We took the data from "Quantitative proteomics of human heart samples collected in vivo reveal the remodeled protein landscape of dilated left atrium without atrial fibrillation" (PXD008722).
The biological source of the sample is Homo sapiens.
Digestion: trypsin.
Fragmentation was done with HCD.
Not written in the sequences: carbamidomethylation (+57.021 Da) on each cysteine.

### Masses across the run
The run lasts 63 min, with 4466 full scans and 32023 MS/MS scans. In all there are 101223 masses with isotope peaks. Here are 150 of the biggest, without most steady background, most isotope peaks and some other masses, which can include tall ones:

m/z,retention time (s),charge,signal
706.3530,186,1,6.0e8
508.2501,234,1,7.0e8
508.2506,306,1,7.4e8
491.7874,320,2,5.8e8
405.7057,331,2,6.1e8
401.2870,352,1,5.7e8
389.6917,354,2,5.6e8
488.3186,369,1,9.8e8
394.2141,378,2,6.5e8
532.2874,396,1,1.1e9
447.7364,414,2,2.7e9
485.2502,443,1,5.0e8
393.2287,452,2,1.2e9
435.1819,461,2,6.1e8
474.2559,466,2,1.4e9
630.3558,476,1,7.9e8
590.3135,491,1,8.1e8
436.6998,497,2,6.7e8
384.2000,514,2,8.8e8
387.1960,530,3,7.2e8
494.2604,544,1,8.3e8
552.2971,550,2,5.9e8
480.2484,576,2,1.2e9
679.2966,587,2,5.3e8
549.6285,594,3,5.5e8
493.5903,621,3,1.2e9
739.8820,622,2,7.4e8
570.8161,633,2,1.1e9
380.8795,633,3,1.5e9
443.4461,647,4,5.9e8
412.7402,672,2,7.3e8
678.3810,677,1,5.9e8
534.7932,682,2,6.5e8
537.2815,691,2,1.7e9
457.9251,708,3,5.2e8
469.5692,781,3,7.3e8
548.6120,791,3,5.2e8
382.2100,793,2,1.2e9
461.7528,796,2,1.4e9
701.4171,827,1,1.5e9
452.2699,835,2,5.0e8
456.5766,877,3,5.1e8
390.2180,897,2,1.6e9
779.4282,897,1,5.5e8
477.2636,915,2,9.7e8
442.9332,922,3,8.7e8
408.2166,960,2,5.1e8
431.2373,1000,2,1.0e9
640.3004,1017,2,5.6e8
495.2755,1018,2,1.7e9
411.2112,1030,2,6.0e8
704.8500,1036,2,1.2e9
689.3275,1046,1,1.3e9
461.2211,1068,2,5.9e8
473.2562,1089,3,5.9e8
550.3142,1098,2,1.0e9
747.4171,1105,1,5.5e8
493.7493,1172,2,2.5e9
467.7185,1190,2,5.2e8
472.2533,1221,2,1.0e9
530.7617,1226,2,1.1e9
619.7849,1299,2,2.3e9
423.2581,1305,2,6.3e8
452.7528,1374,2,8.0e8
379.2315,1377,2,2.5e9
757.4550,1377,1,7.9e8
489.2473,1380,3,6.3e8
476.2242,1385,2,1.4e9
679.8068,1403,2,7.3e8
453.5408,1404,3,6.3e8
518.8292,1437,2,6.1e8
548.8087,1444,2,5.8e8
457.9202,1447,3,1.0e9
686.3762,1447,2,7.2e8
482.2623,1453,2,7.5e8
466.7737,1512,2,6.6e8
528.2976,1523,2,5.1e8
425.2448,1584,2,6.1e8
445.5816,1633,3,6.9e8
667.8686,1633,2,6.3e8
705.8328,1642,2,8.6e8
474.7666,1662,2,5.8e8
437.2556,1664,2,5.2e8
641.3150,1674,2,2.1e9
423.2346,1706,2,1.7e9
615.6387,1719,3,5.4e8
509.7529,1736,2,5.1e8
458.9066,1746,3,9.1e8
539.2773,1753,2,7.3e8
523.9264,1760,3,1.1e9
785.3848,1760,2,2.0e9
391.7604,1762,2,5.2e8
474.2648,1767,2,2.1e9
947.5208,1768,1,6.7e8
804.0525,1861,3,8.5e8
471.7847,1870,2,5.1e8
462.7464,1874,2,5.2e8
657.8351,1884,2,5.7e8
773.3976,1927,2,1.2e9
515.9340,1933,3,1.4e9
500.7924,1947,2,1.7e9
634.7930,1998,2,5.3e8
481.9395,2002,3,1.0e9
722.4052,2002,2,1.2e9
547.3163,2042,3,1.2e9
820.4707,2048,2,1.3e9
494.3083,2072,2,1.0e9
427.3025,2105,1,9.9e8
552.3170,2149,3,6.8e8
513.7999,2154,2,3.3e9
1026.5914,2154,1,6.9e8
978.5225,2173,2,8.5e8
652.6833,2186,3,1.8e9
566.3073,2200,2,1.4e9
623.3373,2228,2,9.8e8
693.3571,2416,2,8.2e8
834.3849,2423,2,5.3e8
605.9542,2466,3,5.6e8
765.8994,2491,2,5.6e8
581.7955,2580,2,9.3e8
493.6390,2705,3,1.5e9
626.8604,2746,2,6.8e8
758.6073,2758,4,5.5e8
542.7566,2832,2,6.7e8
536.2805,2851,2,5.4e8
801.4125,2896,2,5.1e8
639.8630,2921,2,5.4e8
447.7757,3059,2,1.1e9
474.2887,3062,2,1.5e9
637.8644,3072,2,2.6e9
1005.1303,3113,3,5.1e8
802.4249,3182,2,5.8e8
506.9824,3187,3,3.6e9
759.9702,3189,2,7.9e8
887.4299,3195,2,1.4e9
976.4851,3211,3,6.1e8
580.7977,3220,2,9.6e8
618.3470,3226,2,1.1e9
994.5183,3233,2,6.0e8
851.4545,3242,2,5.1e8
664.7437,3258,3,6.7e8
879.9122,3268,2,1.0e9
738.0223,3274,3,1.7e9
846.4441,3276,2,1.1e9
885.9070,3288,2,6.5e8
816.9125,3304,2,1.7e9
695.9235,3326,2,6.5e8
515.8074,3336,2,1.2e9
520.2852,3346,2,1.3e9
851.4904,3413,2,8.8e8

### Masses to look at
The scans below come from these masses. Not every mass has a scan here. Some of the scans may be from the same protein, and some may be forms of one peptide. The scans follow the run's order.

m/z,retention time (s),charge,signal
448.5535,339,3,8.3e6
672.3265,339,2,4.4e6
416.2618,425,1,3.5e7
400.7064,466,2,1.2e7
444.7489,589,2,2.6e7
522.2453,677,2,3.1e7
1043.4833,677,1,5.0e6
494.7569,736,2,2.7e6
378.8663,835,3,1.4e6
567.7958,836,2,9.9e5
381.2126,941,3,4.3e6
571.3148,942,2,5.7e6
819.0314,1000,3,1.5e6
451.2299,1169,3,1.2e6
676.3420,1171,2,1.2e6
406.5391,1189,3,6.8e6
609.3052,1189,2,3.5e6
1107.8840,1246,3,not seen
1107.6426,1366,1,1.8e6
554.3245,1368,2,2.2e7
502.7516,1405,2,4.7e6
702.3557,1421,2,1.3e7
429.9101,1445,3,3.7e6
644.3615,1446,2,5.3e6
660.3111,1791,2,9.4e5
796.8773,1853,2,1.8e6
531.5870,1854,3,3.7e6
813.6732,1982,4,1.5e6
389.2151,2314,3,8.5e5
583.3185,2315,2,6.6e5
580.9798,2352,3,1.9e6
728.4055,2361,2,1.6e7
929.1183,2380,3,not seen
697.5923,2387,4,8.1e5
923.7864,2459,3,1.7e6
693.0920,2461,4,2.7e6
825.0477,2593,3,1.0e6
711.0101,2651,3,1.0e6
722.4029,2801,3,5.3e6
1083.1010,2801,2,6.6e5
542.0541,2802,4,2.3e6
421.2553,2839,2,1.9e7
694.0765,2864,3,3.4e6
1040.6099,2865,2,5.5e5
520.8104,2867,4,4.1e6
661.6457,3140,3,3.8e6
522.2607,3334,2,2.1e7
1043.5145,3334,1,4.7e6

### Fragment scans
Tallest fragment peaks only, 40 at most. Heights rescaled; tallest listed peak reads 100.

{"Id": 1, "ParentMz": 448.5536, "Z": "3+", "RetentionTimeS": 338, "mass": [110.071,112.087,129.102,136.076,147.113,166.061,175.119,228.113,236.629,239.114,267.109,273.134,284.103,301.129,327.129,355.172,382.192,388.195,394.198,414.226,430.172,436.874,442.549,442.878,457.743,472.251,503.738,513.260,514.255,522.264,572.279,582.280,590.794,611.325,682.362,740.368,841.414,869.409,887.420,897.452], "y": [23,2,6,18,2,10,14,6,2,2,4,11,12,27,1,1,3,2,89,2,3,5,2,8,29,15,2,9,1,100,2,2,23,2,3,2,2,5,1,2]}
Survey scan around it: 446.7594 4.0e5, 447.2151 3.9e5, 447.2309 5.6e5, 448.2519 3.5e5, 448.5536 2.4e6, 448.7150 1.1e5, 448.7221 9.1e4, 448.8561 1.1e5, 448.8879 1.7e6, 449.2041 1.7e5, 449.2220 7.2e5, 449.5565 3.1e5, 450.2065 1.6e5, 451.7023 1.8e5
Best candidate: YHESQARPAER 0.99
From: Arginine-hydroxylase NDUFAF5, mitochondrial (NDUFAF5, Q5TEU4)
Fragment annotation: 175.119 (y1 +R), 472.251 (y4 +PAE), 236.629 (y4²⁺), 414.226 (y7²⁺ +QAR), 457.743 (y8²⁺ +S), 522.264 (y9²⁺ +E), 590.794 (y10²⁺ +H), 394.198 (y10³⁺), 301.129 (b2 +YH), 430.172 (b3 +E), 228.113 (y4-NH3²⁺), 611.325 (y5-NH3), 682.362 (y6-NH3), 897.452 (y8-NH3), 513.260 (y9-H2O²⁺), 582.280 (y10-NH3²⁺), 273.134 (a2), 442.549 (p-H2O³⁺), 442.878 (p-NH3³⁺), 239.114 (internal HE-CO), 267.109 (internal HE), 110.071 (imm(H)), 112.087 (imm(R-NH3)), 136.076 (imm(Y))

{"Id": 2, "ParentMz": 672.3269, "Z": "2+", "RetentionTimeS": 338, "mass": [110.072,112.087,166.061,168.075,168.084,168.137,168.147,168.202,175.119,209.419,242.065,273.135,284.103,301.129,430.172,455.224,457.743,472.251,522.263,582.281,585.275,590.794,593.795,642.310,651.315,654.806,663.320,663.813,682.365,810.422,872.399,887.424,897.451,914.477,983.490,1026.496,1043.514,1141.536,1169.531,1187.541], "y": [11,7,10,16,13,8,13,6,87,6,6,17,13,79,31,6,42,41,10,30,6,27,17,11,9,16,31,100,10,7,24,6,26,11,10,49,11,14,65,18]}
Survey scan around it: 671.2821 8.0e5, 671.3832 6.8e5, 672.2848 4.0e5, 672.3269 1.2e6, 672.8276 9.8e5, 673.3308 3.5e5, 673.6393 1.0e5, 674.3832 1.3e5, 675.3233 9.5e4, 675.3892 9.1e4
Same neutral mass as scan 1, at another charge and at about the same time. Recurring here: that scan's b2, b3, y1, y4, y8²⁺, y9²⁺ and y10²⁺.
Best candidate: YHESQARPAER 0.99
From: Arginine-hydroxylase NDUFAF5, mitochondrial (NDUFAF5, Q5TEU4)
Fragment annotation: 175.119 (y1 +R), 472.251 (y4 +PAE), 914.477 (y8), 457.743 (y8²⁺), 1043.514 (y9 +E), 522.263 (y9²⁺), 590.794 (y10²⁺ +H), 301.129 (b2 +YH), 430.172 (b3 +E), 872.399 (b7), 1169.531 (b10 +PAE), 585.275 (b10²⁺), 455.224 (y4-NH3), 682.365 (y6-NH3), 810.422 (y7-NH3), 897.451 (y8-NH3), 1026.496 (y9-NH3), 582.281 (y10-NH3²⁺), 273.135 (a2), 1141.536 (a10), 663.320 (p-H2O²⁺), 663.813 (p-NH3²⁺), 110.072 (imm(H)), 112.087 (imm(R-NH3))

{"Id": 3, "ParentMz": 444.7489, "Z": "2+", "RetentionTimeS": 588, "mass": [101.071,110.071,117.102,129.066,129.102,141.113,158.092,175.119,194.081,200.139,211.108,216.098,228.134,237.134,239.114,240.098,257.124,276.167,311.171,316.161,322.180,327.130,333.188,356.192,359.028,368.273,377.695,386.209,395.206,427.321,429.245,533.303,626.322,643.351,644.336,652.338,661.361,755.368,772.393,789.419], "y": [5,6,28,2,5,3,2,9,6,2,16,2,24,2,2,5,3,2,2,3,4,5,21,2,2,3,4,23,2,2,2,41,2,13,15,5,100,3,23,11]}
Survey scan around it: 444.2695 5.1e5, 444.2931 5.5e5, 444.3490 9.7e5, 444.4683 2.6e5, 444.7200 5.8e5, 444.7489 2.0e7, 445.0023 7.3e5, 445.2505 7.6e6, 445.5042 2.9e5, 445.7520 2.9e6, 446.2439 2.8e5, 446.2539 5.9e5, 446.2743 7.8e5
Best candidate: VQQSLGTR 0.99
From: eIF5-mimic protein 1 (BZW2, Q9Y6E2)
Fragment annotation: 175.119 (y1 +R), 276.167 (y2 +T), 333.188 (y3 +G), 533.303 (y5 +SL), 661.361 (y6 +Q), 789.419 (y7 +Q), 228.134 (b2 +VQ), 356.192 (b3 +Q), 158.092 (y1-NH3), 316.161 (y3-NH3), 429.245 (y4-NH3), 643.351 (y6-H2O), 644.336 (y6-NH3), 322.180 (y6-H2O²⁺), 772.393 (y7-NH3), 386.209 (y7-H2O²⁺), 211.108 (b2-NH3), 200.139 (a2), 216.098 (internal QS), 257.124 (internal QQ), 101.071 (imm(Q))

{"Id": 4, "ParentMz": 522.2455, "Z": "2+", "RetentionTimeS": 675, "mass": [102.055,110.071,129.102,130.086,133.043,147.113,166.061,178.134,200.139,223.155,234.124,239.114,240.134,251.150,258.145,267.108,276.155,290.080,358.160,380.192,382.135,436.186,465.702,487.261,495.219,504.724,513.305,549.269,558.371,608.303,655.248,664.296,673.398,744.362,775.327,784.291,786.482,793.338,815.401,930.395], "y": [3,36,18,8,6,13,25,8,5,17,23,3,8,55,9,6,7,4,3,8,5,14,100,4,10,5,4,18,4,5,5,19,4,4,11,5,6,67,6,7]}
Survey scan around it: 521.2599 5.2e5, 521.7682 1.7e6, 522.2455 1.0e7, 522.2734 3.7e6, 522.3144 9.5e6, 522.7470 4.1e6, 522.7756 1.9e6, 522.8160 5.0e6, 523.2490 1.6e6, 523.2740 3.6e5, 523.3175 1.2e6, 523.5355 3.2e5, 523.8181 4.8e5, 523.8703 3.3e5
Best candidate: LHEDLCEK 0.99
From: Leucine-rich repeat-containing protein 47 (LRRC47, Q8N1G4)
Fragment annotation: 147.113 (y1 +K), 276.155 (y2 +E), 436.186 (y3 +C), 549.269 (y4 +L), 664.296 (y5 +D), 793.338 (y6 +E), 930.395 (y7 +H), 465.702 (y7²⁺), 251.150 (b2 +LH), 380.192 (b3 +E), 495.219 (b4 +D), 608.303 (b5 +L), 129.102 (y1-H2O), 130.086 (y1-NH3), 258.145 (y2-H2O), 775.327 (y6-H2O), 223.155 (a2), 239.114 (internal HE-CO), 267.108 (internal HE), 290.080 (internal CE), 358.160 (internal EDL), 382.135 (internal HED), 102.055 (imm(E)), 110.071 (imm(H)), 133.043 (imm(C(cam)))

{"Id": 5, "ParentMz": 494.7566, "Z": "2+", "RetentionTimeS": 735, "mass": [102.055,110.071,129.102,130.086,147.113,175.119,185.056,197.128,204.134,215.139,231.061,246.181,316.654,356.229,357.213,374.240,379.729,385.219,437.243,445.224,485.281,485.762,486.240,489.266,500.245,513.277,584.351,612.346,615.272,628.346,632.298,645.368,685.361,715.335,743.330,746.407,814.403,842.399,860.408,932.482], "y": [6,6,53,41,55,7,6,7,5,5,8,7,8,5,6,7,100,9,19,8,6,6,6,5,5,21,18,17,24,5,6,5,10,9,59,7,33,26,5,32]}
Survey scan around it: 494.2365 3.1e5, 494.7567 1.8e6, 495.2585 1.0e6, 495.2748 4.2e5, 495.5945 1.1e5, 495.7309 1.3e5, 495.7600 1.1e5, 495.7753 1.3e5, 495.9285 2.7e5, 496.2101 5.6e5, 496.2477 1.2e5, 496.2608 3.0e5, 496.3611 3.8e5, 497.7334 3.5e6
Best candidate: DDIRDQVK 0.99
From: Thrombospondin-3 (THBS3, P49746)
Fragment annotation: 147.113 (y1 +K), 246.181 (y2 +V), 374.240 (y3 +Q), 489.266 (y4 +D), 645.368 (y5 +R), 379.729 (y6²⁺ +I), 437.243 (y7²⁺ +D), 231.061 (b2 +DD), 500.245 (b4 +IR), 615.272 (b5 +D), 743.330 (b6 +Q), 842.399 (b7 +V), 129.102 (y1-H2O), 130.086 (y1-NH3), 356.229 (y3-H2O), 357.213 (y3-NH3), 628.346 (y5-NH3), 715.335 (a6), 814.403 (a7), 486.240 (p-NH3²⁺), 385.219 (internal DIR), 513.277 (internal IRDQ)

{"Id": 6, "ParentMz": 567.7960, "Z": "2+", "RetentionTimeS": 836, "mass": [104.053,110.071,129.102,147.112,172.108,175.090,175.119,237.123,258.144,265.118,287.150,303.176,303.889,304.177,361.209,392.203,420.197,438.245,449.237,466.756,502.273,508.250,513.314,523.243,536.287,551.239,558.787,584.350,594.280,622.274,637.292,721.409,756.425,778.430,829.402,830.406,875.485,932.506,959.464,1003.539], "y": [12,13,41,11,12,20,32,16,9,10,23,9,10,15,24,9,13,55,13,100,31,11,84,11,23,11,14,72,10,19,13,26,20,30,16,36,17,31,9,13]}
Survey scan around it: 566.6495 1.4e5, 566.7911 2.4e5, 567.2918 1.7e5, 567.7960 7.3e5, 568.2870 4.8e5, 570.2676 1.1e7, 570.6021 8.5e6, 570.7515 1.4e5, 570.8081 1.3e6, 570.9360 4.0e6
Best candidate: MAGPGHAPLQR 0.99
From: Protein FAM83G (FAM83G, A6ND36)
Fragment annotation: 175.119 (y1 +R), 303.176 (y2 +Q), 513.314 (y4 +PL), 584.350 (y5 +A), 721.409 (y6 +H), 361.209 (y6²⁺), 778.430 (y7 +G), 875.485 (y8 +P), 438.245 (y8²⁺), 932.506 (y9 +G), 466.756 (y9²⁺), 1003.539 (y10 +A), 502.273 (y10²⁺), 551.239 (b6), 622.274 (b7 +A), 175.090 (a2), 523.243 (a6), 594.280 (a7), 558.787 (p-H2O²⁺), 104.053 (imm(M)), 110.071 (imm(H))

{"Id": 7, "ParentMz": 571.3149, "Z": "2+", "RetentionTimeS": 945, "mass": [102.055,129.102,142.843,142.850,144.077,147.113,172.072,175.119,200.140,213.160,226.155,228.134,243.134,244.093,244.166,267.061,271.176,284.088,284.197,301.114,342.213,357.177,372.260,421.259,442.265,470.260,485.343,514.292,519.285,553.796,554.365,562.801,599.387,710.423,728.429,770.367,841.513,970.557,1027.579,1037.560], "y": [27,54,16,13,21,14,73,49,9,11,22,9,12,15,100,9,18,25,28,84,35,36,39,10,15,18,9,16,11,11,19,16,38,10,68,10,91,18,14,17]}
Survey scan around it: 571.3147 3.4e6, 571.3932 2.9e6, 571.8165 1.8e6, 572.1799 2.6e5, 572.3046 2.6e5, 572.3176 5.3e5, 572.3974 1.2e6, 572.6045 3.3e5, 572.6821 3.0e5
Best candidate: NGELENIKPK 0.99
From: Platelet-activating factor acetylhydrolase IB subunit alpha2 (PAFAH1B2, P68402)
Fragment annotation: 147.113 (y1 +K), 244.166 (y2 +P), 372.260 (y3 +K), 485.343 (y4 +I), 599.387 (y5 +N), 728.429 (y6 +E), 841.513 (y7 +L), 421.259 (y7²⁺), 970.557 (y8 +E), 1027.579 (y9 +G), 514.292 (y9²⁺), 172.072 (b2 +NG), 301.114 (b3 +E), 770.367 (b7), 129.102 (y1-H2O), 226.155 (y2-H2O), 710.423 (y6-H2O), 284.088 (b3-NH3), 144.077 (a2), 562.801 (p-NH3²⁺), 200.140 (internal NI-CO), 228.134 (internal NI), 243.134 (internal EL), 244.093 (internal EN), 357.177 (internal LEN), 470.260 (internal LENI), 102.055 (imm(E))

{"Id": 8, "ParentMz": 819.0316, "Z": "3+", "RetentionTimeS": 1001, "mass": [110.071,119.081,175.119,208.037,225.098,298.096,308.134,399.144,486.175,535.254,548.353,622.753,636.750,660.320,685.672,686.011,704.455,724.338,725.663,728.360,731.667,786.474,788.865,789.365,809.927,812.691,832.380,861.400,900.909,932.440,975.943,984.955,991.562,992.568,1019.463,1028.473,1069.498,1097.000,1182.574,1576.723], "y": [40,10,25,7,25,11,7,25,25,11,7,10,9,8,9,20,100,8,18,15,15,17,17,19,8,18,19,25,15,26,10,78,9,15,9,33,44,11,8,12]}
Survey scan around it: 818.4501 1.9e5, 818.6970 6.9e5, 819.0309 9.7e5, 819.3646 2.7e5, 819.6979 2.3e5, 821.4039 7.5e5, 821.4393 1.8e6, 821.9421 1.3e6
Best candidate: TCHSPAHSPCHIHAHCLFER at M+1 0.99
From: Thrombospondin-3 (THBS3, P49746)
Fragment annotation: 175.119 (y1 +R), 724.338 (y5), 861.400 (y6 +H), 932.440 (y7 +A), 1069.498 (y8 +H), 535.254 (y8²⁺), 1182.574 (y9 +I), 660.320 (y10²⁺ +H), 1576.723 (y12 +PC), 788.865 (y12²⁺), 832.380 (y13²⁺ +S), 900.909 (y14²⁺ +H), 984.955 (y16²⁺ +PA), 1028.473 (y17²⁺ +S), 1097.000 (y18²⁺ +H), 731.667 (y18³⁺), 399.144 (b3 +TCH), 486.175 (b4 +S), 636.750 (b11²⁺), 975.943 (y16-H2O²⁺), 1019.463 (y17-H2O²⁺), 812.691 (p-H2O³⁺), 225.098 (internal HS), 298.096 (internal CH), 110.071 (imm(H)), 789.365 (y12²⁺ isotope)

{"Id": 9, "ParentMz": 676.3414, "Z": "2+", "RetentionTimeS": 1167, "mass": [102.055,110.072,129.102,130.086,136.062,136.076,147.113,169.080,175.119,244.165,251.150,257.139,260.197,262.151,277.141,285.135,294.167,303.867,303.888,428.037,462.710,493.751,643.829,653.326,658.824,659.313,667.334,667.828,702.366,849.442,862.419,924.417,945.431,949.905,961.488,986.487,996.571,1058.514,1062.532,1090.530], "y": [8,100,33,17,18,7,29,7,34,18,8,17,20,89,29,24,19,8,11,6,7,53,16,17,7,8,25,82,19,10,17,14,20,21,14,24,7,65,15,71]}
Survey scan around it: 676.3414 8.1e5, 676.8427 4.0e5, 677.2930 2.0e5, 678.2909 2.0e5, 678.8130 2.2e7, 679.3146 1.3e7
Best candidate: HRIYEYVESR 0.99
From: U4/U6 small nuclear ribonucleoprotein Prp31 (PRPF31, Q8WWY3)
Fragment annotation: 175.119 (y1 +R), 262.151 (y2 +S), 653.326 (y5 +YVE), 945.431 (y7 +YE), 1058.514 (y8 +I), 294.167 (b2 +HR), 862.419 (b6), 961.488 (b7 +V), 1090.530 (b8 +E), 277.141 (b2-NH3), 1062.532 (a8), 667.334 (p-H2O²⁺), 667.828 (p-NH3²⁺), 102.055 (imm(E)), 110.072 (imm(H)), 136.076 (imm(Y))

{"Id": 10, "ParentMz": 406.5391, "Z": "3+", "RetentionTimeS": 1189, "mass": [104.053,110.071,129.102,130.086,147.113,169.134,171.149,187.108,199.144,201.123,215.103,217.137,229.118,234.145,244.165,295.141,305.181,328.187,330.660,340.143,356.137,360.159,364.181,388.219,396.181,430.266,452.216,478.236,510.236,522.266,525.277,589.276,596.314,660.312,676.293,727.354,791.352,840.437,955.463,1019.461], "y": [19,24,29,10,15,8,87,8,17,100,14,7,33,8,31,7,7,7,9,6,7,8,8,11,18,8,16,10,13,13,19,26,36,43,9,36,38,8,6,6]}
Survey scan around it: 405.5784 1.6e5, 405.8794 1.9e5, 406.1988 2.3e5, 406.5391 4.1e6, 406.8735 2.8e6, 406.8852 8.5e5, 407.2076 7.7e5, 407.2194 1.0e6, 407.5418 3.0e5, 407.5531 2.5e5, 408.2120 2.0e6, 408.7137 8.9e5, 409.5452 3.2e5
Best candidate: VVDLMAHM[+15.9949]ASK 0.99
From: Glyceraldehyde-3-phosphate dehydrogenase (GAPDH, P04406)
Fragment annotation: 147.113 (y1 +K), 234.145 (y2 +S), 305.181 (y3 +A), 452.216 (y4 +M[+15.9949]), 589.276 (y5 +H), 295.141 (y5²⁺), 660.312 (y6 +A), 330.660 (y6²⁺), 791.352 (y7 +M), 396.181 (y7²⁺), 1019.461 (y9 +DL), 510.236 (y9²⁺), 199.144 (b2 +VV), 129.102 (y1-H2O), 130.086 (y1-NH3), 388.219 (y4-CH4SO), 525.277 (y5-CH4SO), 596.314 (y6-CH4SO), 727.354 (y7-CH4SO), 364.181 (y7-CH4SO²⁺), 840.437 (y8-CH4SO), 955.463 (y9-CH4SO), 478.236 (y9-CH4SO²⁺), 171.149 (a2), 187.108 (internal VD-CO), 201.123 (internal DL-CO), 215.103 (internal VD), 229.118 (internal DL), 328.187 (internal VDL), 340.143 (internal MAH), 356.137 (internal AHM[+15.9949]), 360.159 (internal DLM), 104.053 (imm(M)), 110.071 (imm(H))

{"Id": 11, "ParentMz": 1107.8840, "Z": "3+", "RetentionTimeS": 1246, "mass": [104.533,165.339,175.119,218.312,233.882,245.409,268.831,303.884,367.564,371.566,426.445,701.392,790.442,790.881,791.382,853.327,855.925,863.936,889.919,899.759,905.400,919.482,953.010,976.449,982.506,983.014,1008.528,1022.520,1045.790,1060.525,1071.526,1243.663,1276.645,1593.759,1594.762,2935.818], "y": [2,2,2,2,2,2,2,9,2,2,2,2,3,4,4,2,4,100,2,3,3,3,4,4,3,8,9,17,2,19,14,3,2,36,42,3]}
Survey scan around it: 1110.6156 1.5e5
Best candidate: no confident match

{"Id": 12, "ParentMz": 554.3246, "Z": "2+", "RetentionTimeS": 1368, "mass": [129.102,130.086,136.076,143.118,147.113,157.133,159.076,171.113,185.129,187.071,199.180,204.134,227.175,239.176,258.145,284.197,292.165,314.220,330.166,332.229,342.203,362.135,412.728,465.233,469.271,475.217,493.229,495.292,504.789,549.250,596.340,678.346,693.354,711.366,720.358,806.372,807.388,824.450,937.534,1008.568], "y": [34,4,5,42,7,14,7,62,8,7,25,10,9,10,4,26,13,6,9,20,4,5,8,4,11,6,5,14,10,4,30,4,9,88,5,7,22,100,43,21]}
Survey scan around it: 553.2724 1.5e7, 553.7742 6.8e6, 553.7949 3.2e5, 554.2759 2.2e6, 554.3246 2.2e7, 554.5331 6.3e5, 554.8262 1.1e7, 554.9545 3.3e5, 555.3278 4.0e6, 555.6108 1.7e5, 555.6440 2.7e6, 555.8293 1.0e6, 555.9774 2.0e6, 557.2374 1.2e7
Best candidate: VAIIDTYKGK 0.99
From: Platelet glycoprotein 4 (CD36, P16671)
Fragment annotation: 147.113 (y1 +K), 204.134 (y2 +G), 332.229 (y3 +K), 495.292 (y4 +Y), 596.340 (y5 +T), 711.366 (y6 +D), 824.450 (y7 +I), 412.728 (y7²⁺), 937.534 (y8 +I), 469.271 (y8²⁺), 1008.568 (y9 +A), 504.789 (y9²⁺), 171.113 (b2 +VA), 284.197 (b3 +I), 129.102 (y1-H2O), 130.086 (y1-NH3), 314.220 (y3-H2O), 693.354 (y6-H2O), 143.118 (a2), 157.133 (internal AI-CO), 185.129 (internal AI), 199.180 (internal II-CO), 227.175 (internal II), 292.165 (internal YK), 330.166 (internal IDT), 342.203 (internal IID), 493.229 (internal IDTY), 136.076 (imm(Y))

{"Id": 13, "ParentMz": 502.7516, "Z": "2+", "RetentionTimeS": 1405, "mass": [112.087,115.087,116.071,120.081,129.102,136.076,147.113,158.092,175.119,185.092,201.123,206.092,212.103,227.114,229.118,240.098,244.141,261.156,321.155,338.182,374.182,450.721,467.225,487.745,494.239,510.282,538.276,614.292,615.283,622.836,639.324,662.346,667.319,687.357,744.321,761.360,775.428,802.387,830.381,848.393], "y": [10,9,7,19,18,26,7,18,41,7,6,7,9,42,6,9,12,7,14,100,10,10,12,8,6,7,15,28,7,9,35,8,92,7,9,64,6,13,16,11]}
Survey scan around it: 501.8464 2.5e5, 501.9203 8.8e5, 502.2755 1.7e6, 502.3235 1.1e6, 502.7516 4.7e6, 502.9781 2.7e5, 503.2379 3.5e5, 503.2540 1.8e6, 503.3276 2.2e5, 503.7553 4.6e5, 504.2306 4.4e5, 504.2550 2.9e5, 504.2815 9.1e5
Best candidate: SRFFEYR 0.99
From: Glycine amidinotransferase, mitochondrial (GATM, P50440)
Fragment annotation: 175.119 (y1 +R), 338.182 (y2 +Y), 467.225 (y3 +E), 614.292 (y4 +F), 761.360 (y5 +F), 244.141 (b2 +SR), 538.276 (b4 +FF), 667.319 (b5 +E), 830.381 (b6 +Y), 158.092 (y1-NH3), 321.155 (y2-NH3), 450.721 (y6-NH3²⁺), 227.114 (b2-NH3), 374.182 (b3-NH3), 510.282 (a4), 639.324 (a5), 802.387 (a6), 494.239 (p-NH3²⁺), 112.087 (imm(R-NH3)), 120.081 (imm(F)), 136.076 (imm(Y))

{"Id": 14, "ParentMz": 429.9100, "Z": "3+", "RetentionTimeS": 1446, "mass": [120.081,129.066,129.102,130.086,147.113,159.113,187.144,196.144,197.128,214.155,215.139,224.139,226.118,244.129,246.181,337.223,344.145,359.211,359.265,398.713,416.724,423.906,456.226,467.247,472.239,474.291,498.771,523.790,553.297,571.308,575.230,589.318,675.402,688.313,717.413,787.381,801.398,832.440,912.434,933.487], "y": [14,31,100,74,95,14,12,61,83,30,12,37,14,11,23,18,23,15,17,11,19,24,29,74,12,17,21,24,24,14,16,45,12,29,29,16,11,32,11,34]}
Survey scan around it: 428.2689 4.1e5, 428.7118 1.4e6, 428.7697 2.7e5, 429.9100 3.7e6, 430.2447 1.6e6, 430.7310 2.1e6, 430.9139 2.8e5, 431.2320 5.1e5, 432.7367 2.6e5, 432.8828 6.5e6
Best candidate: QIITDKDDLVK 0.99
From: Vacuolar protein sorting-associated protein 37A (VPS37A, Q8NEZ2)
Fragment annotation: 147.113 (y1 +K), 246.181 (y2 +V), 359.265 (y3 +L), 474.291 (y4 +D), 589.318 (y5 +D), 717.413 (y6 +K), 359.211 (y6²⁺), 832.440 (y7 +D), 416.724 (y7²⁺), 933.487 (y8 +T), 467.247 (y8²⁺), 523.790 (y9²⁺ +I), 571.308 (b5), 129.102 (y1-H2O), 130.086 (y1-NH3), 224.139 (b2-H2O), 337.223 (b3-H2O), 553.297 (b5-H2O), 398.713 (b7-H2O²⁺), 912.434 (b8-NH3), 456.226 (b8-H2O²⁺), 214.155 (a2), 423.906 (p-H2O³⁺), 187.144 (internal IT-CO), 197.128 (internal IT-H2O), 215.139 (internal IT), 244.129 (internal DK), 344.145 (internal DDL), 472.239 (internal KDDL)

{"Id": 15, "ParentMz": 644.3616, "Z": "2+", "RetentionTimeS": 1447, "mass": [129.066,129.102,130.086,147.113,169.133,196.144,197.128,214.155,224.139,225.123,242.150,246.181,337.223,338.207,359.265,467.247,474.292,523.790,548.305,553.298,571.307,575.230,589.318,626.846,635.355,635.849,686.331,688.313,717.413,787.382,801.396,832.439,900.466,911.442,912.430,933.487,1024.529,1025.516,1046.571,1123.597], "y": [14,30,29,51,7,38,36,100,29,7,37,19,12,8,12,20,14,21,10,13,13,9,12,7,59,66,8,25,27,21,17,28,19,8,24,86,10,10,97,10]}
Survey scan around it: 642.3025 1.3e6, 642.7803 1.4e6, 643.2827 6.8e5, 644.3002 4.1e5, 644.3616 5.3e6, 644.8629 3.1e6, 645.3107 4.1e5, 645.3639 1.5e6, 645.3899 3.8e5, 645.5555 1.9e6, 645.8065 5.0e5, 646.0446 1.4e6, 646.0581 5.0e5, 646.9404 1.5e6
The same neutral mass as scan 14, in a different charge state and at about the same time. Shared peaks include that scan's y3, y4, y5, y6, y7, y8, y8²⁺ and y9²⁺.
Best candidate: QIITDKDDLVK 0.99
From: Vacuolar protein sorting-associated protein 37A (VPS37A, Q8NEZ2)
Fragment annotation: 147.113 (y1 +K), 246.181 (y2 +V), 359.265 (y3 +L), 474.292 (y4 +D), 589.318 (y5 +D), 717.413 (y6 +K), 832.439 (y7 +D), 933.487 (y8 +T), 467.247 (y8²⁺), 1046.571 (y9 +I), 523.790 (y9²⁺), 242.150 (b2 +QI), 571.307 (b5 +ITD), 129.102 (y1-H2O), 130.086 (y1-NH3), 224.139 (b2-H2O), 225.123 (b2-NH3), 337.223 (b3-H2O), 338.207 (b3-NH3), 553.298 (b5-H2O), 911.442 (b8-H2O), 912.430 (b8-NH3), 1024.529 (b9-H2O), 1025.516 (b9-NH3), 1123.597 (b10-H2O), 214.155 (a2), 635.355 (p-H2O²⁺), 635.849 (p-NH3²⁺)

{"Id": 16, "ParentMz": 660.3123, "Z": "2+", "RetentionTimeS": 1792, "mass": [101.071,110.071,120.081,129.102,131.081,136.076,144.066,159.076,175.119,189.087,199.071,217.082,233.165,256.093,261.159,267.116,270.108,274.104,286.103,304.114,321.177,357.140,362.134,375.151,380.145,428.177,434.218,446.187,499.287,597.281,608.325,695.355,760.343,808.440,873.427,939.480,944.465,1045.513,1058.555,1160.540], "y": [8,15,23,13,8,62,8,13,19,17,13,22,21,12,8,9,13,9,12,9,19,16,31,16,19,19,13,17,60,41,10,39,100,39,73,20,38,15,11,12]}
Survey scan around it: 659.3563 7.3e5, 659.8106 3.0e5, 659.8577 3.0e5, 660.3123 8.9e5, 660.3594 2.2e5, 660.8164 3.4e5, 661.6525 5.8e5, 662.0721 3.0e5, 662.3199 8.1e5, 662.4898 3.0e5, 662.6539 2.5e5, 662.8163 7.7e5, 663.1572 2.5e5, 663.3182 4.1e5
Best candidate: none found

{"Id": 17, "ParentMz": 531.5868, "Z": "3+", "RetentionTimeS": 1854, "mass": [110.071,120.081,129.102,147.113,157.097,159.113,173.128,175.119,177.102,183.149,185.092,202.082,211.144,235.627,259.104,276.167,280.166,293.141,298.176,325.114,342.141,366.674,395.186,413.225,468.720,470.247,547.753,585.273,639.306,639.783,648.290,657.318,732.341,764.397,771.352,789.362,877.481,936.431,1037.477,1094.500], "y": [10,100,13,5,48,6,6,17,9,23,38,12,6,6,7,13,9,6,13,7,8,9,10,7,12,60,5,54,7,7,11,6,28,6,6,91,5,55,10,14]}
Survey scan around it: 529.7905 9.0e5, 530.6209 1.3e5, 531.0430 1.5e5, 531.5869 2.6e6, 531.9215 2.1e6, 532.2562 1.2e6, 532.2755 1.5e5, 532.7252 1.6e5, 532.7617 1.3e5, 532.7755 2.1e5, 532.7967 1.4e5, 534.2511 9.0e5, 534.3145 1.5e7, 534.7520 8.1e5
Best candidate: SPISNGTFGFDGHTR 0.99
From: Sodium-dependent phosphate transporter 2 (SLC20A2, Q08357)
Fragment annotation: 175.119 (y1 +R), 276.167 (y2 +T), 413.225 (y3 +H), 470.247 (y4 +G), 235.627 (y4²⁺), 585.273 (y5 +D), 293.141 (y5²⁺), 732.341 (y6 +F), 366.674 (y6²⁺), 789.362 (y7 +G), 395.186 (y7²⁺), 936.431 (y8 +F), 468.720 (y8²⁺), 1037.477 (y9 +T), 1094.500 (y10 +G), 547.753 (y10²⁺), 648.290 (y12²⁺ +SN), 185.092 (b2 +SP), 298.176 (b3 +I), 657.318 (b7), 771.352 (y7-H2O), 639.783 (y12-NH3²⁺), 280.166 (b3-H2O), 639.306 (b7-H2O), 157.097 (a2), 183.149 (internal PI-CO), 202.082 (internal SN), 211.144 (internal PI), 259.104 (internal SNG), 110.071 (imm(H)), 120.081 (imm(F))

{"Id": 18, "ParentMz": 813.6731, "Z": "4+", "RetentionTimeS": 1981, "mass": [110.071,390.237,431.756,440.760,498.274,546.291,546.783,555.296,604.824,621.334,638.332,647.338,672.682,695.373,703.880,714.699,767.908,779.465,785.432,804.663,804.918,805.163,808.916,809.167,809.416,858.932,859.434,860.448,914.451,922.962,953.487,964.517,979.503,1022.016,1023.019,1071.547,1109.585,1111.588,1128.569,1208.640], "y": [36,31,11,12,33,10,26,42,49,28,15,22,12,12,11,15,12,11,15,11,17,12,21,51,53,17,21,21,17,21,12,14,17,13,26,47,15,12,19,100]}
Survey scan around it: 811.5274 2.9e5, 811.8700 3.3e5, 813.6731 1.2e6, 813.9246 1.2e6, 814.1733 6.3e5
Best candidate: IRKPFHTDNPSIQGQWHPFTNKPTTFR at M+1 0.99
From: Large ribosomal subunit protein mL43 (MRPL43, Q8N983)
Fragment annotation: 621.334 (y5), 964.517 (y8 +TNK), 1111.588 (y9 +F), 1208.640 (y10 +P), 604.824 (y10²⁺), 858.932 (y14²⁺), 922.962 (y15²⁺ +Q), 979.503 (y16²⁺ +I), 1023.019 (y17²⁺ +S), 1071.547 (y18²⁺ +P), 714.699 (y18³⁺), 1128.569 (y19²⁺ +N), 779.465 (b6), 390.237 (b6²⁺), 440.760 (b7²⁺ +T), 498.274 (b8²⁺ +D), 1109.585 (b9 +N), 555.296 (b9²⁺), 647.338 (b11²⁺ +PS), 703.880 (b12²⁺ +I), 767.908 (b13²⁺ +Q), 860.448 (b15²⁺ +GQ), 953.487 (b16²⁺ +W), 1022.016 (b17²⁺ +H), 914.451 (y15-NH3²⁺), 431.756 (b7-H2O²⁺), 546.291 (b9-H2O²⁺), 546.783 (b9-NH3²⁺), 638.332 (b11-H2O²⁺), 808.916 (p-H2O⁴⁺), 809.167 (p-NH3⁴⁺), 110.071 (imm(H)), 809.416 (p-NH3⁴⁺ isotope), 859.434 (y14²⁺ isotope)

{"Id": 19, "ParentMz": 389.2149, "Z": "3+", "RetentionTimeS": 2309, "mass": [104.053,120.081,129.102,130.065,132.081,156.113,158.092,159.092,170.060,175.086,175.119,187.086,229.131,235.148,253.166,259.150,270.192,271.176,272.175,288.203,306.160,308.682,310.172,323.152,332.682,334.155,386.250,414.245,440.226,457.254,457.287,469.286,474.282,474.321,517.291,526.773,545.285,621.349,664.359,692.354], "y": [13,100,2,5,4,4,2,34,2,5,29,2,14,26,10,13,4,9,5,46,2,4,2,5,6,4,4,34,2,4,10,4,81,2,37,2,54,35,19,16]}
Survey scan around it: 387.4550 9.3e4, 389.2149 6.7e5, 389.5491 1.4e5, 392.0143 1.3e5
Best candidate: IRSGMFWLR 0.99
From: Cytochrome b-c1 complex subunit 1, mitochondrial (UQCRC1, P31930)
Fragment annotation: 175.119 (y1 +R), 288.203 (y2 +L), 474.282 (y3 +W), 621.349 (y4 +F), 526.773 (y8²⁺), 270.192 (b2 +IR), 414.245 (b4 +SG), 545.285 (b5 +M), 692.354 (b6 +F), 158.092 (y1-NH3), 271.176 (y2-NH3), 457.254 (y3-NH3), 229.131 (y3-NH3²⁺), 253.166 (b2-NH3), 386.250 (a4), 517.291 (a5), 664.359 (a6), 306.160 (internal FW-CO), 334.155 (internal FW), 104.053 (imm(M)), 120.081 (imm(F)), 159.092 (imm(W))

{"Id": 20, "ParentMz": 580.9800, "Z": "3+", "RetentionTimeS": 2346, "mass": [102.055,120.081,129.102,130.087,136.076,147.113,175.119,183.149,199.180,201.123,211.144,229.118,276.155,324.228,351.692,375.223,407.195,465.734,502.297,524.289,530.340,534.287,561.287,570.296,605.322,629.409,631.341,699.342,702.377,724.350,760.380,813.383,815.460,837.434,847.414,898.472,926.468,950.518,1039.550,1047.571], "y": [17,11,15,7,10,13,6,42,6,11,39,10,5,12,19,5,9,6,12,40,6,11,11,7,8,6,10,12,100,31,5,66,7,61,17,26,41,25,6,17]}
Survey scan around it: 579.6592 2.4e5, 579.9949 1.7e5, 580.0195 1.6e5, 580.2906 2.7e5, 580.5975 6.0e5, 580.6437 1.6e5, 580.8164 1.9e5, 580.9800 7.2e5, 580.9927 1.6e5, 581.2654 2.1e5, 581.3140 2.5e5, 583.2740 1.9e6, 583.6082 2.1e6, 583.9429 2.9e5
Best candidate: DGRGALQ[+0.9840]NIIPASTGAAK 0.80; else DGRGALQN[+0.9840]IIPASTGAAK 0.10
From: Glyceraldehyde-3-phosphate dehydrogenase (GAPDH, P04406)
Fragment annotation for the first candidate: 147.113 (y1 +K), 534.287 (y6), 605.322 (y7 +A), 702.377 (y8 +P), 351.692 (y8²⁺), 815.460 (y9 +I), 570.296 (b6), 699.342 (b7 +Q[+0.9840]), 813.383 (b8 +N), 407.195 (b8²⁺), 926.468 (b9 +I), 1039.550 (b10 +I), 129.102 (y1-H2O), 130.087 (y1-NH3), 201.123 (y2-NH3), 898.472 (a9), 183.149 (internal IP-CO), 211.144 (internal IP), 324.228 (internal IIP)

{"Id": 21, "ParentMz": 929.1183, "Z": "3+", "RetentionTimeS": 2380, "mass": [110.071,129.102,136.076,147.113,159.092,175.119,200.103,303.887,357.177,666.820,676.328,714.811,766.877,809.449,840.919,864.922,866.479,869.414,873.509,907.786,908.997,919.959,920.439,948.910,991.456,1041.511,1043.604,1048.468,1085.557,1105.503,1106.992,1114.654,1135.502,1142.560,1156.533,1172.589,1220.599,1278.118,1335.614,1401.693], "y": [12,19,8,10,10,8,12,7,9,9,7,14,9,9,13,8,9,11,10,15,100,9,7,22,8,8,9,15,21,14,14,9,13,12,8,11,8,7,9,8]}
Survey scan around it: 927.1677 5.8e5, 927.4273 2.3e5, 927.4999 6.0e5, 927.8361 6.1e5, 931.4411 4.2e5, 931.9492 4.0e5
Best candidate: M[+15.9949]RGETTLWNPGCDHAGIATQVVVEK 0.90
From: Valine--tRNA ligase (VARS1, P26640)
Fragment annotation: 147.113 (y1 +K), 873.509 (y8), 1043.604 (y10 +GI), 1114.654 (y11 +A), 840.919 (y16²⁺), 991.456 (b8), 1105.503 (b9 +N), 1106.992 (b20²⁺), 1156.533 (b21²⁺ +V), 129.102 (y1-H2O), 1041.511 (b9-CH4SO), 907.786 (p-CH4SO³⁺), 110.071 (imm(H)), 159.092 (imm(W))

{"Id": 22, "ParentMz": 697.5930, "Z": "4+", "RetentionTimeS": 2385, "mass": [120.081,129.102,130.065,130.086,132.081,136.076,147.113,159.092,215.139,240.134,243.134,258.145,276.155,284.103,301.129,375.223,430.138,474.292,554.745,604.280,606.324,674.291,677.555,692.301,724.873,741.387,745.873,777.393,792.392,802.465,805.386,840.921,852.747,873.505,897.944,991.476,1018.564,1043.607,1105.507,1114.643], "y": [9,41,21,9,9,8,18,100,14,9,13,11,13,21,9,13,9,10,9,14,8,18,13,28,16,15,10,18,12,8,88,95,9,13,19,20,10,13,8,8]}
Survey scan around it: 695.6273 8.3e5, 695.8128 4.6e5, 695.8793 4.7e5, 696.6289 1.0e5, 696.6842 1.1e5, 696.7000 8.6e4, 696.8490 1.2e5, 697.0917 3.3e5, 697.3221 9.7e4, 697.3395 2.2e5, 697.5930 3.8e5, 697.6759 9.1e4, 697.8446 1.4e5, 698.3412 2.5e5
Best candidate: M[+15.9949]RGETTLWNPGCDHAGIATQVVVEK at M+2 0.99
From: Valine--tRNA ligase (VARS1, P26640)
Fragment annotation: 147.113 (y1 +K), 276.155 (y2 +E), 375.223 (y3 +V), 474.292 (y4 +V), 802.465 (y7 +TQV), 873.505 (y8 +A), 1043.607 (y10 +GI), 1114.643 (y11 +A), 792.392 (y15²⁺), 840.921 (y16²⁺ +P), 897.944 (y17²⁺ +N), 692.301 (b6), 805.386 (b7 +L), 1105.507 (b9 +WN), 129.102 (y1-H2O), 130.086 (y1-NH3), 258.145 (y2-H2O), 674.291 (b6-H2O), 741.387 (b7-CH4SO), 777.393 (a7), 215.139 (internal TL), 301.129 (internal WN), 430.138 (internal PGCD), 159.092 (imm(W))

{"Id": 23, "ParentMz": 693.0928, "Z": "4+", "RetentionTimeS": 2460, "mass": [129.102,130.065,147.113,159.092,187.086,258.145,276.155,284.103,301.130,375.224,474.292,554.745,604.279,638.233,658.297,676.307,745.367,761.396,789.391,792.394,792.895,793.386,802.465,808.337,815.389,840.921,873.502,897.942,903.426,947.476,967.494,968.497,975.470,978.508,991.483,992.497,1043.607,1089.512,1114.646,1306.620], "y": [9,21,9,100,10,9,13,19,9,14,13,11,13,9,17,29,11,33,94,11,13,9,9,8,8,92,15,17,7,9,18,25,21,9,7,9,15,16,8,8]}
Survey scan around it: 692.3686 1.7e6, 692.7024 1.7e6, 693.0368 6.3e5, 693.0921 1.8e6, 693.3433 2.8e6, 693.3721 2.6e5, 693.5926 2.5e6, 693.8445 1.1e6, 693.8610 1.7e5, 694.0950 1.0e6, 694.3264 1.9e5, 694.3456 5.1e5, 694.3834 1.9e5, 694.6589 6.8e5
Against scan 21, the neutral mass is about 15.99 Da lighter. The peaks in common include that scan's y1, y8, y10, y11 and y16²⁺. Moved by the same mass: scan 21's b8 to 975.470, b9 to 1089.512.
Best candidate: MRGETTLWNPGCDHAGIATQVVVEK 0.99
From: Valine--tRNA ligase (VARS1, P26640)
Fragment annotation: 147.113 (y1 +K), 276.155 (y2 +E), 375.224 (y3 +V), 474.292 (y4 +V), 802.465 (y7 +TQV), 873.502 (y8 +A), 1043.607 (y10 +GI), 1114.646 (y11 +A), 792.394 (y15²⁺), 840.921 (y16²⁺ +P), 897.942 (y17²⁺ +N), 676.307 (b6), 789.391 (b7 +L), 975.470 (b8 +W), 1089.512 (b9 +N), 129.102 (y1-H2O), 258.145 (y2-H2O), 658.297 (b6-H2O), 761.396 (a7), 947.476 (a8), 301.130 (internal WN), 638.233 (internal PGCDHA), 159.092 (imm(W)), 792.895 (y15²⁺ isotope)

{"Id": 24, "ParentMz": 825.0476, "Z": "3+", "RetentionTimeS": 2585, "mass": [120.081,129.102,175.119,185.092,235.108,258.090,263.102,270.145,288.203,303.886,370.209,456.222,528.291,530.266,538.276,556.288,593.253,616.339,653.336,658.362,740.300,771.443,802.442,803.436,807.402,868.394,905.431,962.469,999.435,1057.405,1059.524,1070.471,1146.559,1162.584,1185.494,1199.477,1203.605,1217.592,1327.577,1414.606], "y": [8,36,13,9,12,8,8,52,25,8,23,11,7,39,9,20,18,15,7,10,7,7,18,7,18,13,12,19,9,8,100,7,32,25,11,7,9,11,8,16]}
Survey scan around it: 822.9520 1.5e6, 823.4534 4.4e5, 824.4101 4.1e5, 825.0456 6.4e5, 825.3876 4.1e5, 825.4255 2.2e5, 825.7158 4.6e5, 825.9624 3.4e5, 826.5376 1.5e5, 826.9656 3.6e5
Best candidate: KPPAACAGDMADAASPCSVVNDLR 0.99
From: Thimet oligopeptidase (THOP1, P52888)
Fragment annotation: 175.119 (y1 +R), 288.203 (y2 +L), 616.339 (y5 +VND), 802.442 (y7 +SV), 962.469 (y8 +C), 1059.524 (y9 +P), 530.266 (y9²⁺), 1146.559 (y10 +S), 1217.592 (y11 +A), 868.394 (b9), 999.435 (b10 +M), 1070.471 (b11 +A), 1185.494 (b12 +D), 593.253 (b12²⁺), 1327.577 (b14 +AA), 1414.606 (b15 +S), 185.092 (internal SP), 258.090 (internal PC)

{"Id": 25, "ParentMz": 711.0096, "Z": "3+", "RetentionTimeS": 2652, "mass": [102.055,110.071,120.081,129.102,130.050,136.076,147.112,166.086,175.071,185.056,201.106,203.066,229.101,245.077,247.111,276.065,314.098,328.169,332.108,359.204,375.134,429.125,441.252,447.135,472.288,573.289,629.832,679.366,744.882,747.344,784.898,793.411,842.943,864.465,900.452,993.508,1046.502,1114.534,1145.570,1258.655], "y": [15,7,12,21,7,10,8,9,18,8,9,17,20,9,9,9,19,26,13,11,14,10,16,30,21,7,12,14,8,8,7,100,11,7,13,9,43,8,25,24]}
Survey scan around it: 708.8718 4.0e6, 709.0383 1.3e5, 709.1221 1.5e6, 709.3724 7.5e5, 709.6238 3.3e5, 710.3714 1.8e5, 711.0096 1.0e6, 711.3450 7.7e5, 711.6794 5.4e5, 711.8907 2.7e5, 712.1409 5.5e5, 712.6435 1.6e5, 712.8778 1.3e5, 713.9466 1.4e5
Best candidate: DSEDVPMVLVGNKCDLPSR 0.99
From: Isoform 2B of GTPase KRas (KRAS, P01116-2) (or a close relative)
Fragment annotation: 359.204 (y3 +PSR), 472.288 (y4 +L), 747.344 (y6 +CD), 1046.502 (y9 +GNK), 1145.570 (y10 +V), 573.289 (y10²⁺), 1258.655 (y11 +L), 629.832 (y11²⁺), 679.366 (y12²⁺ +V), 744.882 (y13²⁺ +M), 793.411 (y14²⁺ +P), 842.943 (y15²⁺ +V), 900.452 (y16²⁺ +D), 203.066 (b2 +DS), 332.108 (b3 +E), 447.135 (b4 +D), 784.898 (y14-NH3²⁺), 185.056 (b2-H2O), 314.098 (b3-H2O), 429.125 (b4-H2O), 175.071 (a2), 201.106 (internal PM-CO), 229.101 (internal PM), 245.077 (internal ED), 276.065 (internal CD), 328.169 (internal VPM), 441.252 (internal PMVL), 102.055 (imm(E))

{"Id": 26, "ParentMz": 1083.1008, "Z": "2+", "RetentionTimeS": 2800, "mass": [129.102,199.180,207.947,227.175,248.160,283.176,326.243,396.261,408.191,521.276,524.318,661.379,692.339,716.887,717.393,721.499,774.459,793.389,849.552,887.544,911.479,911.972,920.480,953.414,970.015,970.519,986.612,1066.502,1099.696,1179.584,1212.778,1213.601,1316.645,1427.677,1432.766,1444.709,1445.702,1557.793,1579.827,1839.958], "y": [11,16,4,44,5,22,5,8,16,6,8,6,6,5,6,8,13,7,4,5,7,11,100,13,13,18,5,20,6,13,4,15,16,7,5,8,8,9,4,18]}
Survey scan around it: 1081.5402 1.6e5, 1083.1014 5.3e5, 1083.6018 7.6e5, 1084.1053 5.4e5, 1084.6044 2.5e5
Best candidate: LLVPGKIQHILCTGNLCTK 0.99
From: Vacuolar protein sorting-associated protein 29 (VPS29, Q9UBQ0)
Fragment annotation: 248.160 (y2 +TK), 408.191 (y3 +C), 521.276 (y4 +L), 692.339 (y6 +GN), 793.389 (y7 +T), 953.414 (y8 +C), 1066.502 (y9 +L), 1179.584 (y10 +I), 1316.645 (y11 +H), 1444.709 (y12 +Q), 1557.793 (y13 +I), 1839.958 (y16 +PGK), 920.480 (y16²⁺), 970.015 (y17²⁺ +V), 227.175 (b2 +LL), 326.243 (b3 +V), 721.499 (b7), 849.552 (b8 +Q), 986.612 (b9 +H), 1099.696 (b10 +I), 1212.778 (b11 +L), 129.102 (y1-H2O), 1427.677 (y12-NH3), 911.479 (y16-H2O²⁺), 911.972 (y16-NH3²⁺), 199.180 (a2), 283.176 (internal PGK), 396.261 (internal PGKI), 524.318 (internal PGKIQ), 661.379 (internal PGKIQH), 970.519 (y17²⁺ isotope), 1445.702 (y12 isotope)

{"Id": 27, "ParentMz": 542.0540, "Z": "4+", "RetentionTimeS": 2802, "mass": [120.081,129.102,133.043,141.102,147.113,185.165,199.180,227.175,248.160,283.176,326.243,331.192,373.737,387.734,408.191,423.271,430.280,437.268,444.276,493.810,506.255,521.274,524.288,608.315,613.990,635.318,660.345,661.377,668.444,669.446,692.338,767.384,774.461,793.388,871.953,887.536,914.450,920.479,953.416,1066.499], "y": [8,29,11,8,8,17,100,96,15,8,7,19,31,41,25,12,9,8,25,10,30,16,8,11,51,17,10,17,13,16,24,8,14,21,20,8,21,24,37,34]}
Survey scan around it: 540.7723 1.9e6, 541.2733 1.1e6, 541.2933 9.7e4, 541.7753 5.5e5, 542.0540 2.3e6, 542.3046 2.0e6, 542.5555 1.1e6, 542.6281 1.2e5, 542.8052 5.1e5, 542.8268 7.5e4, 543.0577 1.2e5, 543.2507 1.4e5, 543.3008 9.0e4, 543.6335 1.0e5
The same neutral mass as scan 26, in a different charge state and at about the same time. The peaks in common include that scan's y2, y3, y4, y6, y7, y8, y9 and y16²⁺.
Best candidate: LLVPGKIQHILCTGNLCTK 0.99
From: Vacuolar protein sorting-associated protein 29 (VPS29, Q9UBQ0)
Fragment annotation: 147.113 (y1 +K), 248.160 (y2 +T), 408.191 (y3 +C), 521.274 (y4 +L), 635.318 (y5 +N), 692.338 (y6 +G), 793.388 (y7 +T), 953.416 (y8 +C), 1066.499 (y9 +L), 871.953 (y15²⁺), 920.479 (y16²⁺ +P), 613.990 (y16³⁺), 227.175 (b2 +LL), 326.243 (b3 +V), 493.810 (b9²⁺), 129.102 (y1-H2O), 199.180 (a2), 283.176 (internal PGK), 661.377 (internal PGKIQH), 133.043 (imm(C(cam)))

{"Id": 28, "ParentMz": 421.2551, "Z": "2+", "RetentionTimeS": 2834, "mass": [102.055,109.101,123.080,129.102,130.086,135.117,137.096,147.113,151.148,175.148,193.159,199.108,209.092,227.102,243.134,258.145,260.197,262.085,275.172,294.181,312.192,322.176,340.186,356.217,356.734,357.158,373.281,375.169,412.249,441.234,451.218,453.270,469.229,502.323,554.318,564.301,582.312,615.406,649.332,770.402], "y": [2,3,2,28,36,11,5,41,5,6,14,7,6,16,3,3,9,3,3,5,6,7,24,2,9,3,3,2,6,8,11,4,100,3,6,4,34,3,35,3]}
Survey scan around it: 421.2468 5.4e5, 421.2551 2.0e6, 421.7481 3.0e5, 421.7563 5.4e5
Best candidate: EPELLLK 0.45; else EPLELLK 0.30; else other 0.25
From: T cell receptor alpha variable 18 (TRAV18, A0A075B6X5), if the peptide is right
Fragment annotation for the first candidate: 147.113 (y1 +K), 260.197 (y2 +L), 373.281 (y3 +L), 615.406 (y5 +EL), 356.734 (y6²⁺ +P), 227.102 (b2 +EP), 469.229 (b4 +EL), 582.312 (b5 +L), 129.102 (y1-H2O), 130.086 (y1-NH3), 209.092 (b2-H2O), 451.218 (b4-H2O), 564.301 (b5-H2O), 102.055 (a1), 199.108 (a2), 441.234 (a4), 554.318 (a5), 412.249 (p-H2O²⁺), 243.134 (internal EL), 322.176 (internal PEL-H2O), 340.186 (internal PEL), 356.217 (internal ELL), 453.270 (internal PELL)

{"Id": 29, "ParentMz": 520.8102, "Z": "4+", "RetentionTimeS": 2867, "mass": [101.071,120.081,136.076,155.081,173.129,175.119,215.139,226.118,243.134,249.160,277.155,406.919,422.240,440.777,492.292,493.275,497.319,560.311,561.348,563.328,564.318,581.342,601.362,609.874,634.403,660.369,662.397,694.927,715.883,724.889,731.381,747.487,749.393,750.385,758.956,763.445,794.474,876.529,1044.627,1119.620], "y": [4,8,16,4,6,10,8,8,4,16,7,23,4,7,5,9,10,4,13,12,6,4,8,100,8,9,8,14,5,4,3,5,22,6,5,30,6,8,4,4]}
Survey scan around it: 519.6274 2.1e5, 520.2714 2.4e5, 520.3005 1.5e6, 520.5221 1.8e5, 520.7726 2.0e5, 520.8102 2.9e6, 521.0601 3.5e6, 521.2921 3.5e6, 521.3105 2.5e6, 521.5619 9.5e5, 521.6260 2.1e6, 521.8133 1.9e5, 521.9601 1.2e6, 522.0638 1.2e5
Best candidate: APGPGLAQGLPQLHSLVLRR 0.99
From: Leucine-rich repeat-containing protein 47 (LRRC47, Q8N1G4)
Fragment annotation: 175.119 (y1 +R), 440.777 (y7²⁺), 497.319 (y8²⁺ +L), 561.348 (y9²⁺ +Q), 609.874 (y10²⁺ +P), 406.919 (y10³⁺), 694.927 (y12²⁺ +GL), 758.956 (y13²⁺ +Q), 794.474 (y14²⁺ +A), 226.118 (b3 +APG), 493.275 (b6 +PGL), 564.318 (b7 +A), 749.393 (b9 +QG), 601.362 (y10-NH3²⁺), 731.381 (b9-H2O), 660.369 (b14-H2O²⁺), 155.081 (internal PG), 422.240 (internal PGPGL), 101.071 (imm(Q))
Probable co-eluting peptide: YLTVAAVFR, charge 2, m/z 520.30; its peaks: 277.155 (b2), 492.292 (y4), 563.328 (y5), 662.397 (y6), 763.445 (y7), 876.529 (y8)

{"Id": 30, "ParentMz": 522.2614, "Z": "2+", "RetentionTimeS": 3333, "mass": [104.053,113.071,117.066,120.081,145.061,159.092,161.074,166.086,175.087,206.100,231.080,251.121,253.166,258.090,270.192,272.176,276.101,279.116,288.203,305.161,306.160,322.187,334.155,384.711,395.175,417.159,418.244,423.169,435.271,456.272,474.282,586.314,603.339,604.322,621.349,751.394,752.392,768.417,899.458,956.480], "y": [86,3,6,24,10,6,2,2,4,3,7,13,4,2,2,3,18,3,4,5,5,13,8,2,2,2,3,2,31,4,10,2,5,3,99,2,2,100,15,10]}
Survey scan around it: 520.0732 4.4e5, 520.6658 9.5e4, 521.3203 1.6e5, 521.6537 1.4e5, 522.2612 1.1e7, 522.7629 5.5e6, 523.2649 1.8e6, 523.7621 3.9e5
Best candidate: SGMFWLRF 0.99
From: Cytochrome b-c1 complex subunit 1, mitochondrial (UQCRC1, P31930)
Fragment annotation: 166.086 (y1 +F), 322.187 (y2 +R), 435.271 (y3 +L), 621.349 (y4 +W), 768.417 (y5 +F), 384.711 (y5²⁺), 899.458 (y6 +M), 956.480 (y7 +G), 145.061 (b2 +SG), 276.101 (b3 +M), 423.169 (b4 +F), 305.161 (y2-NH3), 418.244 (y3-NH3), 603.339 (y4-H2O), 604.322 (y4-NH3), 751.394 (y5-NH3), 258.090 (b3-H2O), 117.066 (a2), 395.175 (a4), 251.121 (internal MF-CO), 270.192 (internal LR), 279.116 (internal MF), 306.160 (internal FW-CO), 334.155 (internal FW), 456.272 (internal WLR), 104.053 (imm(M)), 120.081 (imm(F)), 159.092 (imm(W))

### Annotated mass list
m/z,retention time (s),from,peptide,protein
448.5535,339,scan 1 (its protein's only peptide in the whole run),YHESQARPAER,NDUFAF5 (rests on one peptide)
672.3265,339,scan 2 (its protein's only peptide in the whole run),YHESQARPAER,NDUFAF5 (rests on one peptide)
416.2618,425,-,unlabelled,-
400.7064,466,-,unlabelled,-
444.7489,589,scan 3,VQQSLGTR,BZW2
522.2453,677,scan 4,LHEDLCEK,LRRC47
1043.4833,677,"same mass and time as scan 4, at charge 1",LHEDLCEK,LRRC47
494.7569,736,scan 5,DDIRDQVK,THBS3
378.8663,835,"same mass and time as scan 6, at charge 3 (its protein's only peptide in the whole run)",MAGPGHAPLQR,FAM83G (rests on one peptide)
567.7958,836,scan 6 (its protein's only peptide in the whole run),MAGPGHAPLQR,FAM83G (rests on one peptide)
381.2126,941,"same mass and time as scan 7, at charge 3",NGELENIKPK,PAFAH1B2
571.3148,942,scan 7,NGELENIKPK,PAFAH1B2
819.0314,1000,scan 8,TCHSPAHSPCHIHAHCLFER at M+1,THBS3
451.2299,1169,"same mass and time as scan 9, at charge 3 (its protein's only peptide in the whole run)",HRIYEYVESR,PRPF31 (rests on one peptide)
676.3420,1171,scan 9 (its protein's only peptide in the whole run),HRIYEYVESR,PRPF31 (rests on one peptide)
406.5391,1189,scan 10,VVDLMAHM[+15.9949]ASK,GAPDH
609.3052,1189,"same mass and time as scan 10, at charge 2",VVDLMAHM[+15.9949]ASK,GAPDH
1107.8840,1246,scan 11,unlabelled,-
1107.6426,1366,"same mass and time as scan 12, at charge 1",VAIIDTYKGK,CD36
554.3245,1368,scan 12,VAIIDTYKGK,CD36
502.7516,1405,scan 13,SRFFEYR,GATM
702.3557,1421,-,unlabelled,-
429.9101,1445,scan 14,QIITDKDDLVK,VPS37A
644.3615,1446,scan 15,QIITDKDDLVK,VPS37A
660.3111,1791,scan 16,unlabelled,-
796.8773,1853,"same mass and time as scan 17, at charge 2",SPISNGTFGFDGHTR,SLC20A2
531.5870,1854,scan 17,SPISNGTFGFDGHTR,SLC20A2
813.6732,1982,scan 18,IRKPFHTDNPSIQGQWHPFTNKPTTFR at M+1,MRPL43
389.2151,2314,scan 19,IRSGMFWLR,UQCRC1
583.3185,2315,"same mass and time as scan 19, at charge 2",IRSGMFWLR,UQCRC1
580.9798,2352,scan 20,DGRGALQ[+0.9840]NIIPASTGAAK (site uncertain),GAPDH
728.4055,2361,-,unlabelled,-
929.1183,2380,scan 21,M[+15.9949]RGETTLWNPGCDHAGIATQVVVEK,VARS1
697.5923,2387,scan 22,M[+15.9949]RGETTLWNPGCDHAGIATQVVVEK at M+2,VARS1
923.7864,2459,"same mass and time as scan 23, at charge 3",MRGETTLWNPGCDHAGIATQVVVEK,VARS1
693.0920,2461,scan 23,MRGETTLWNPGCDHAGIATQVVVEK,VARS1
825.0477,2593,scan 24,KPPAACAGDMADAASPCSVVNDLR,THOP1
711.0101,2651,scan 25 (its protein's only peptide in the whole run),DSEDVPMVLVGNKCDLPSR,KRAS (or a close relative) (rests on one peptide)
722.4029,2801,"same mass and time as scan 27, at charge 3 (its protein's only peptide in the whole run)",LLVPGKIQHILCTGNLCTK,VPS29 (rests on one peptide)
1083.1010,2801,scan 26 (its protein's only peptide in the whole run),LLVPGKIQHILCTGNLCTK,VPS29 (rests on one peptide)
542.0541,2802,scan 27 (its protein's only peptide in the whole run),LLVPGKIQHILCTGNLCTK,VPS29 (rests on one peptide)
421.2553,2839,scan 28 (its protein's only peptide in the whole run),EPELLLK (only a guess),"TRAV18, if the peptide is right (rests on one peptide)"
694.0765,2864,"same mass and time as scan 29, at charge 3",APGPGLAQGLPQLHSLVLRR,LRRC47
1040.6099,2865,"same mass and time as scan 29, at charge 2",APGPGLAQGLPQLHSLVLRR,LRRC47
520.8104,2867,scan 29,APGPGLAQGLPQLHSLVLRR,LRRC47
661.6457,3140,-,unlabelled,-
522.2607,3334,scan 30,SGMFWLRF,UQCRC1
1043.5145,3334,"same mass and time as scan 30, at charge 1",SGMFWLRF,UQCRC1

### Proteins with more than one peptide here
- Scans 4 and 29: 2 peptides of Leucine-rich repeat-containing protein 47 (LRRC47, Q8N1G4). These scans cover residues 65-84 and 362-369 of its 583 residues.
- Scans 5 and 8: 2 peptides of Thrombospondin-3 (THBS3, P49746). These scans cover residues 247-254 and 417-436 of its 956 residues.
- Scans 10 and 20: 2 peptides of Glyceraldehyde-3-phosphate dehydrogenase (GAPDH, P04406). These scans cover residues 198-215 and 324-334 of its 335 residues.
- Scans 19 and 30: 2 peptides of Cytochrome b-c1 complex subunit 1, mitochondrial (UQCRC1, P31930). These scans cover residues 471-480 of its 480 residues.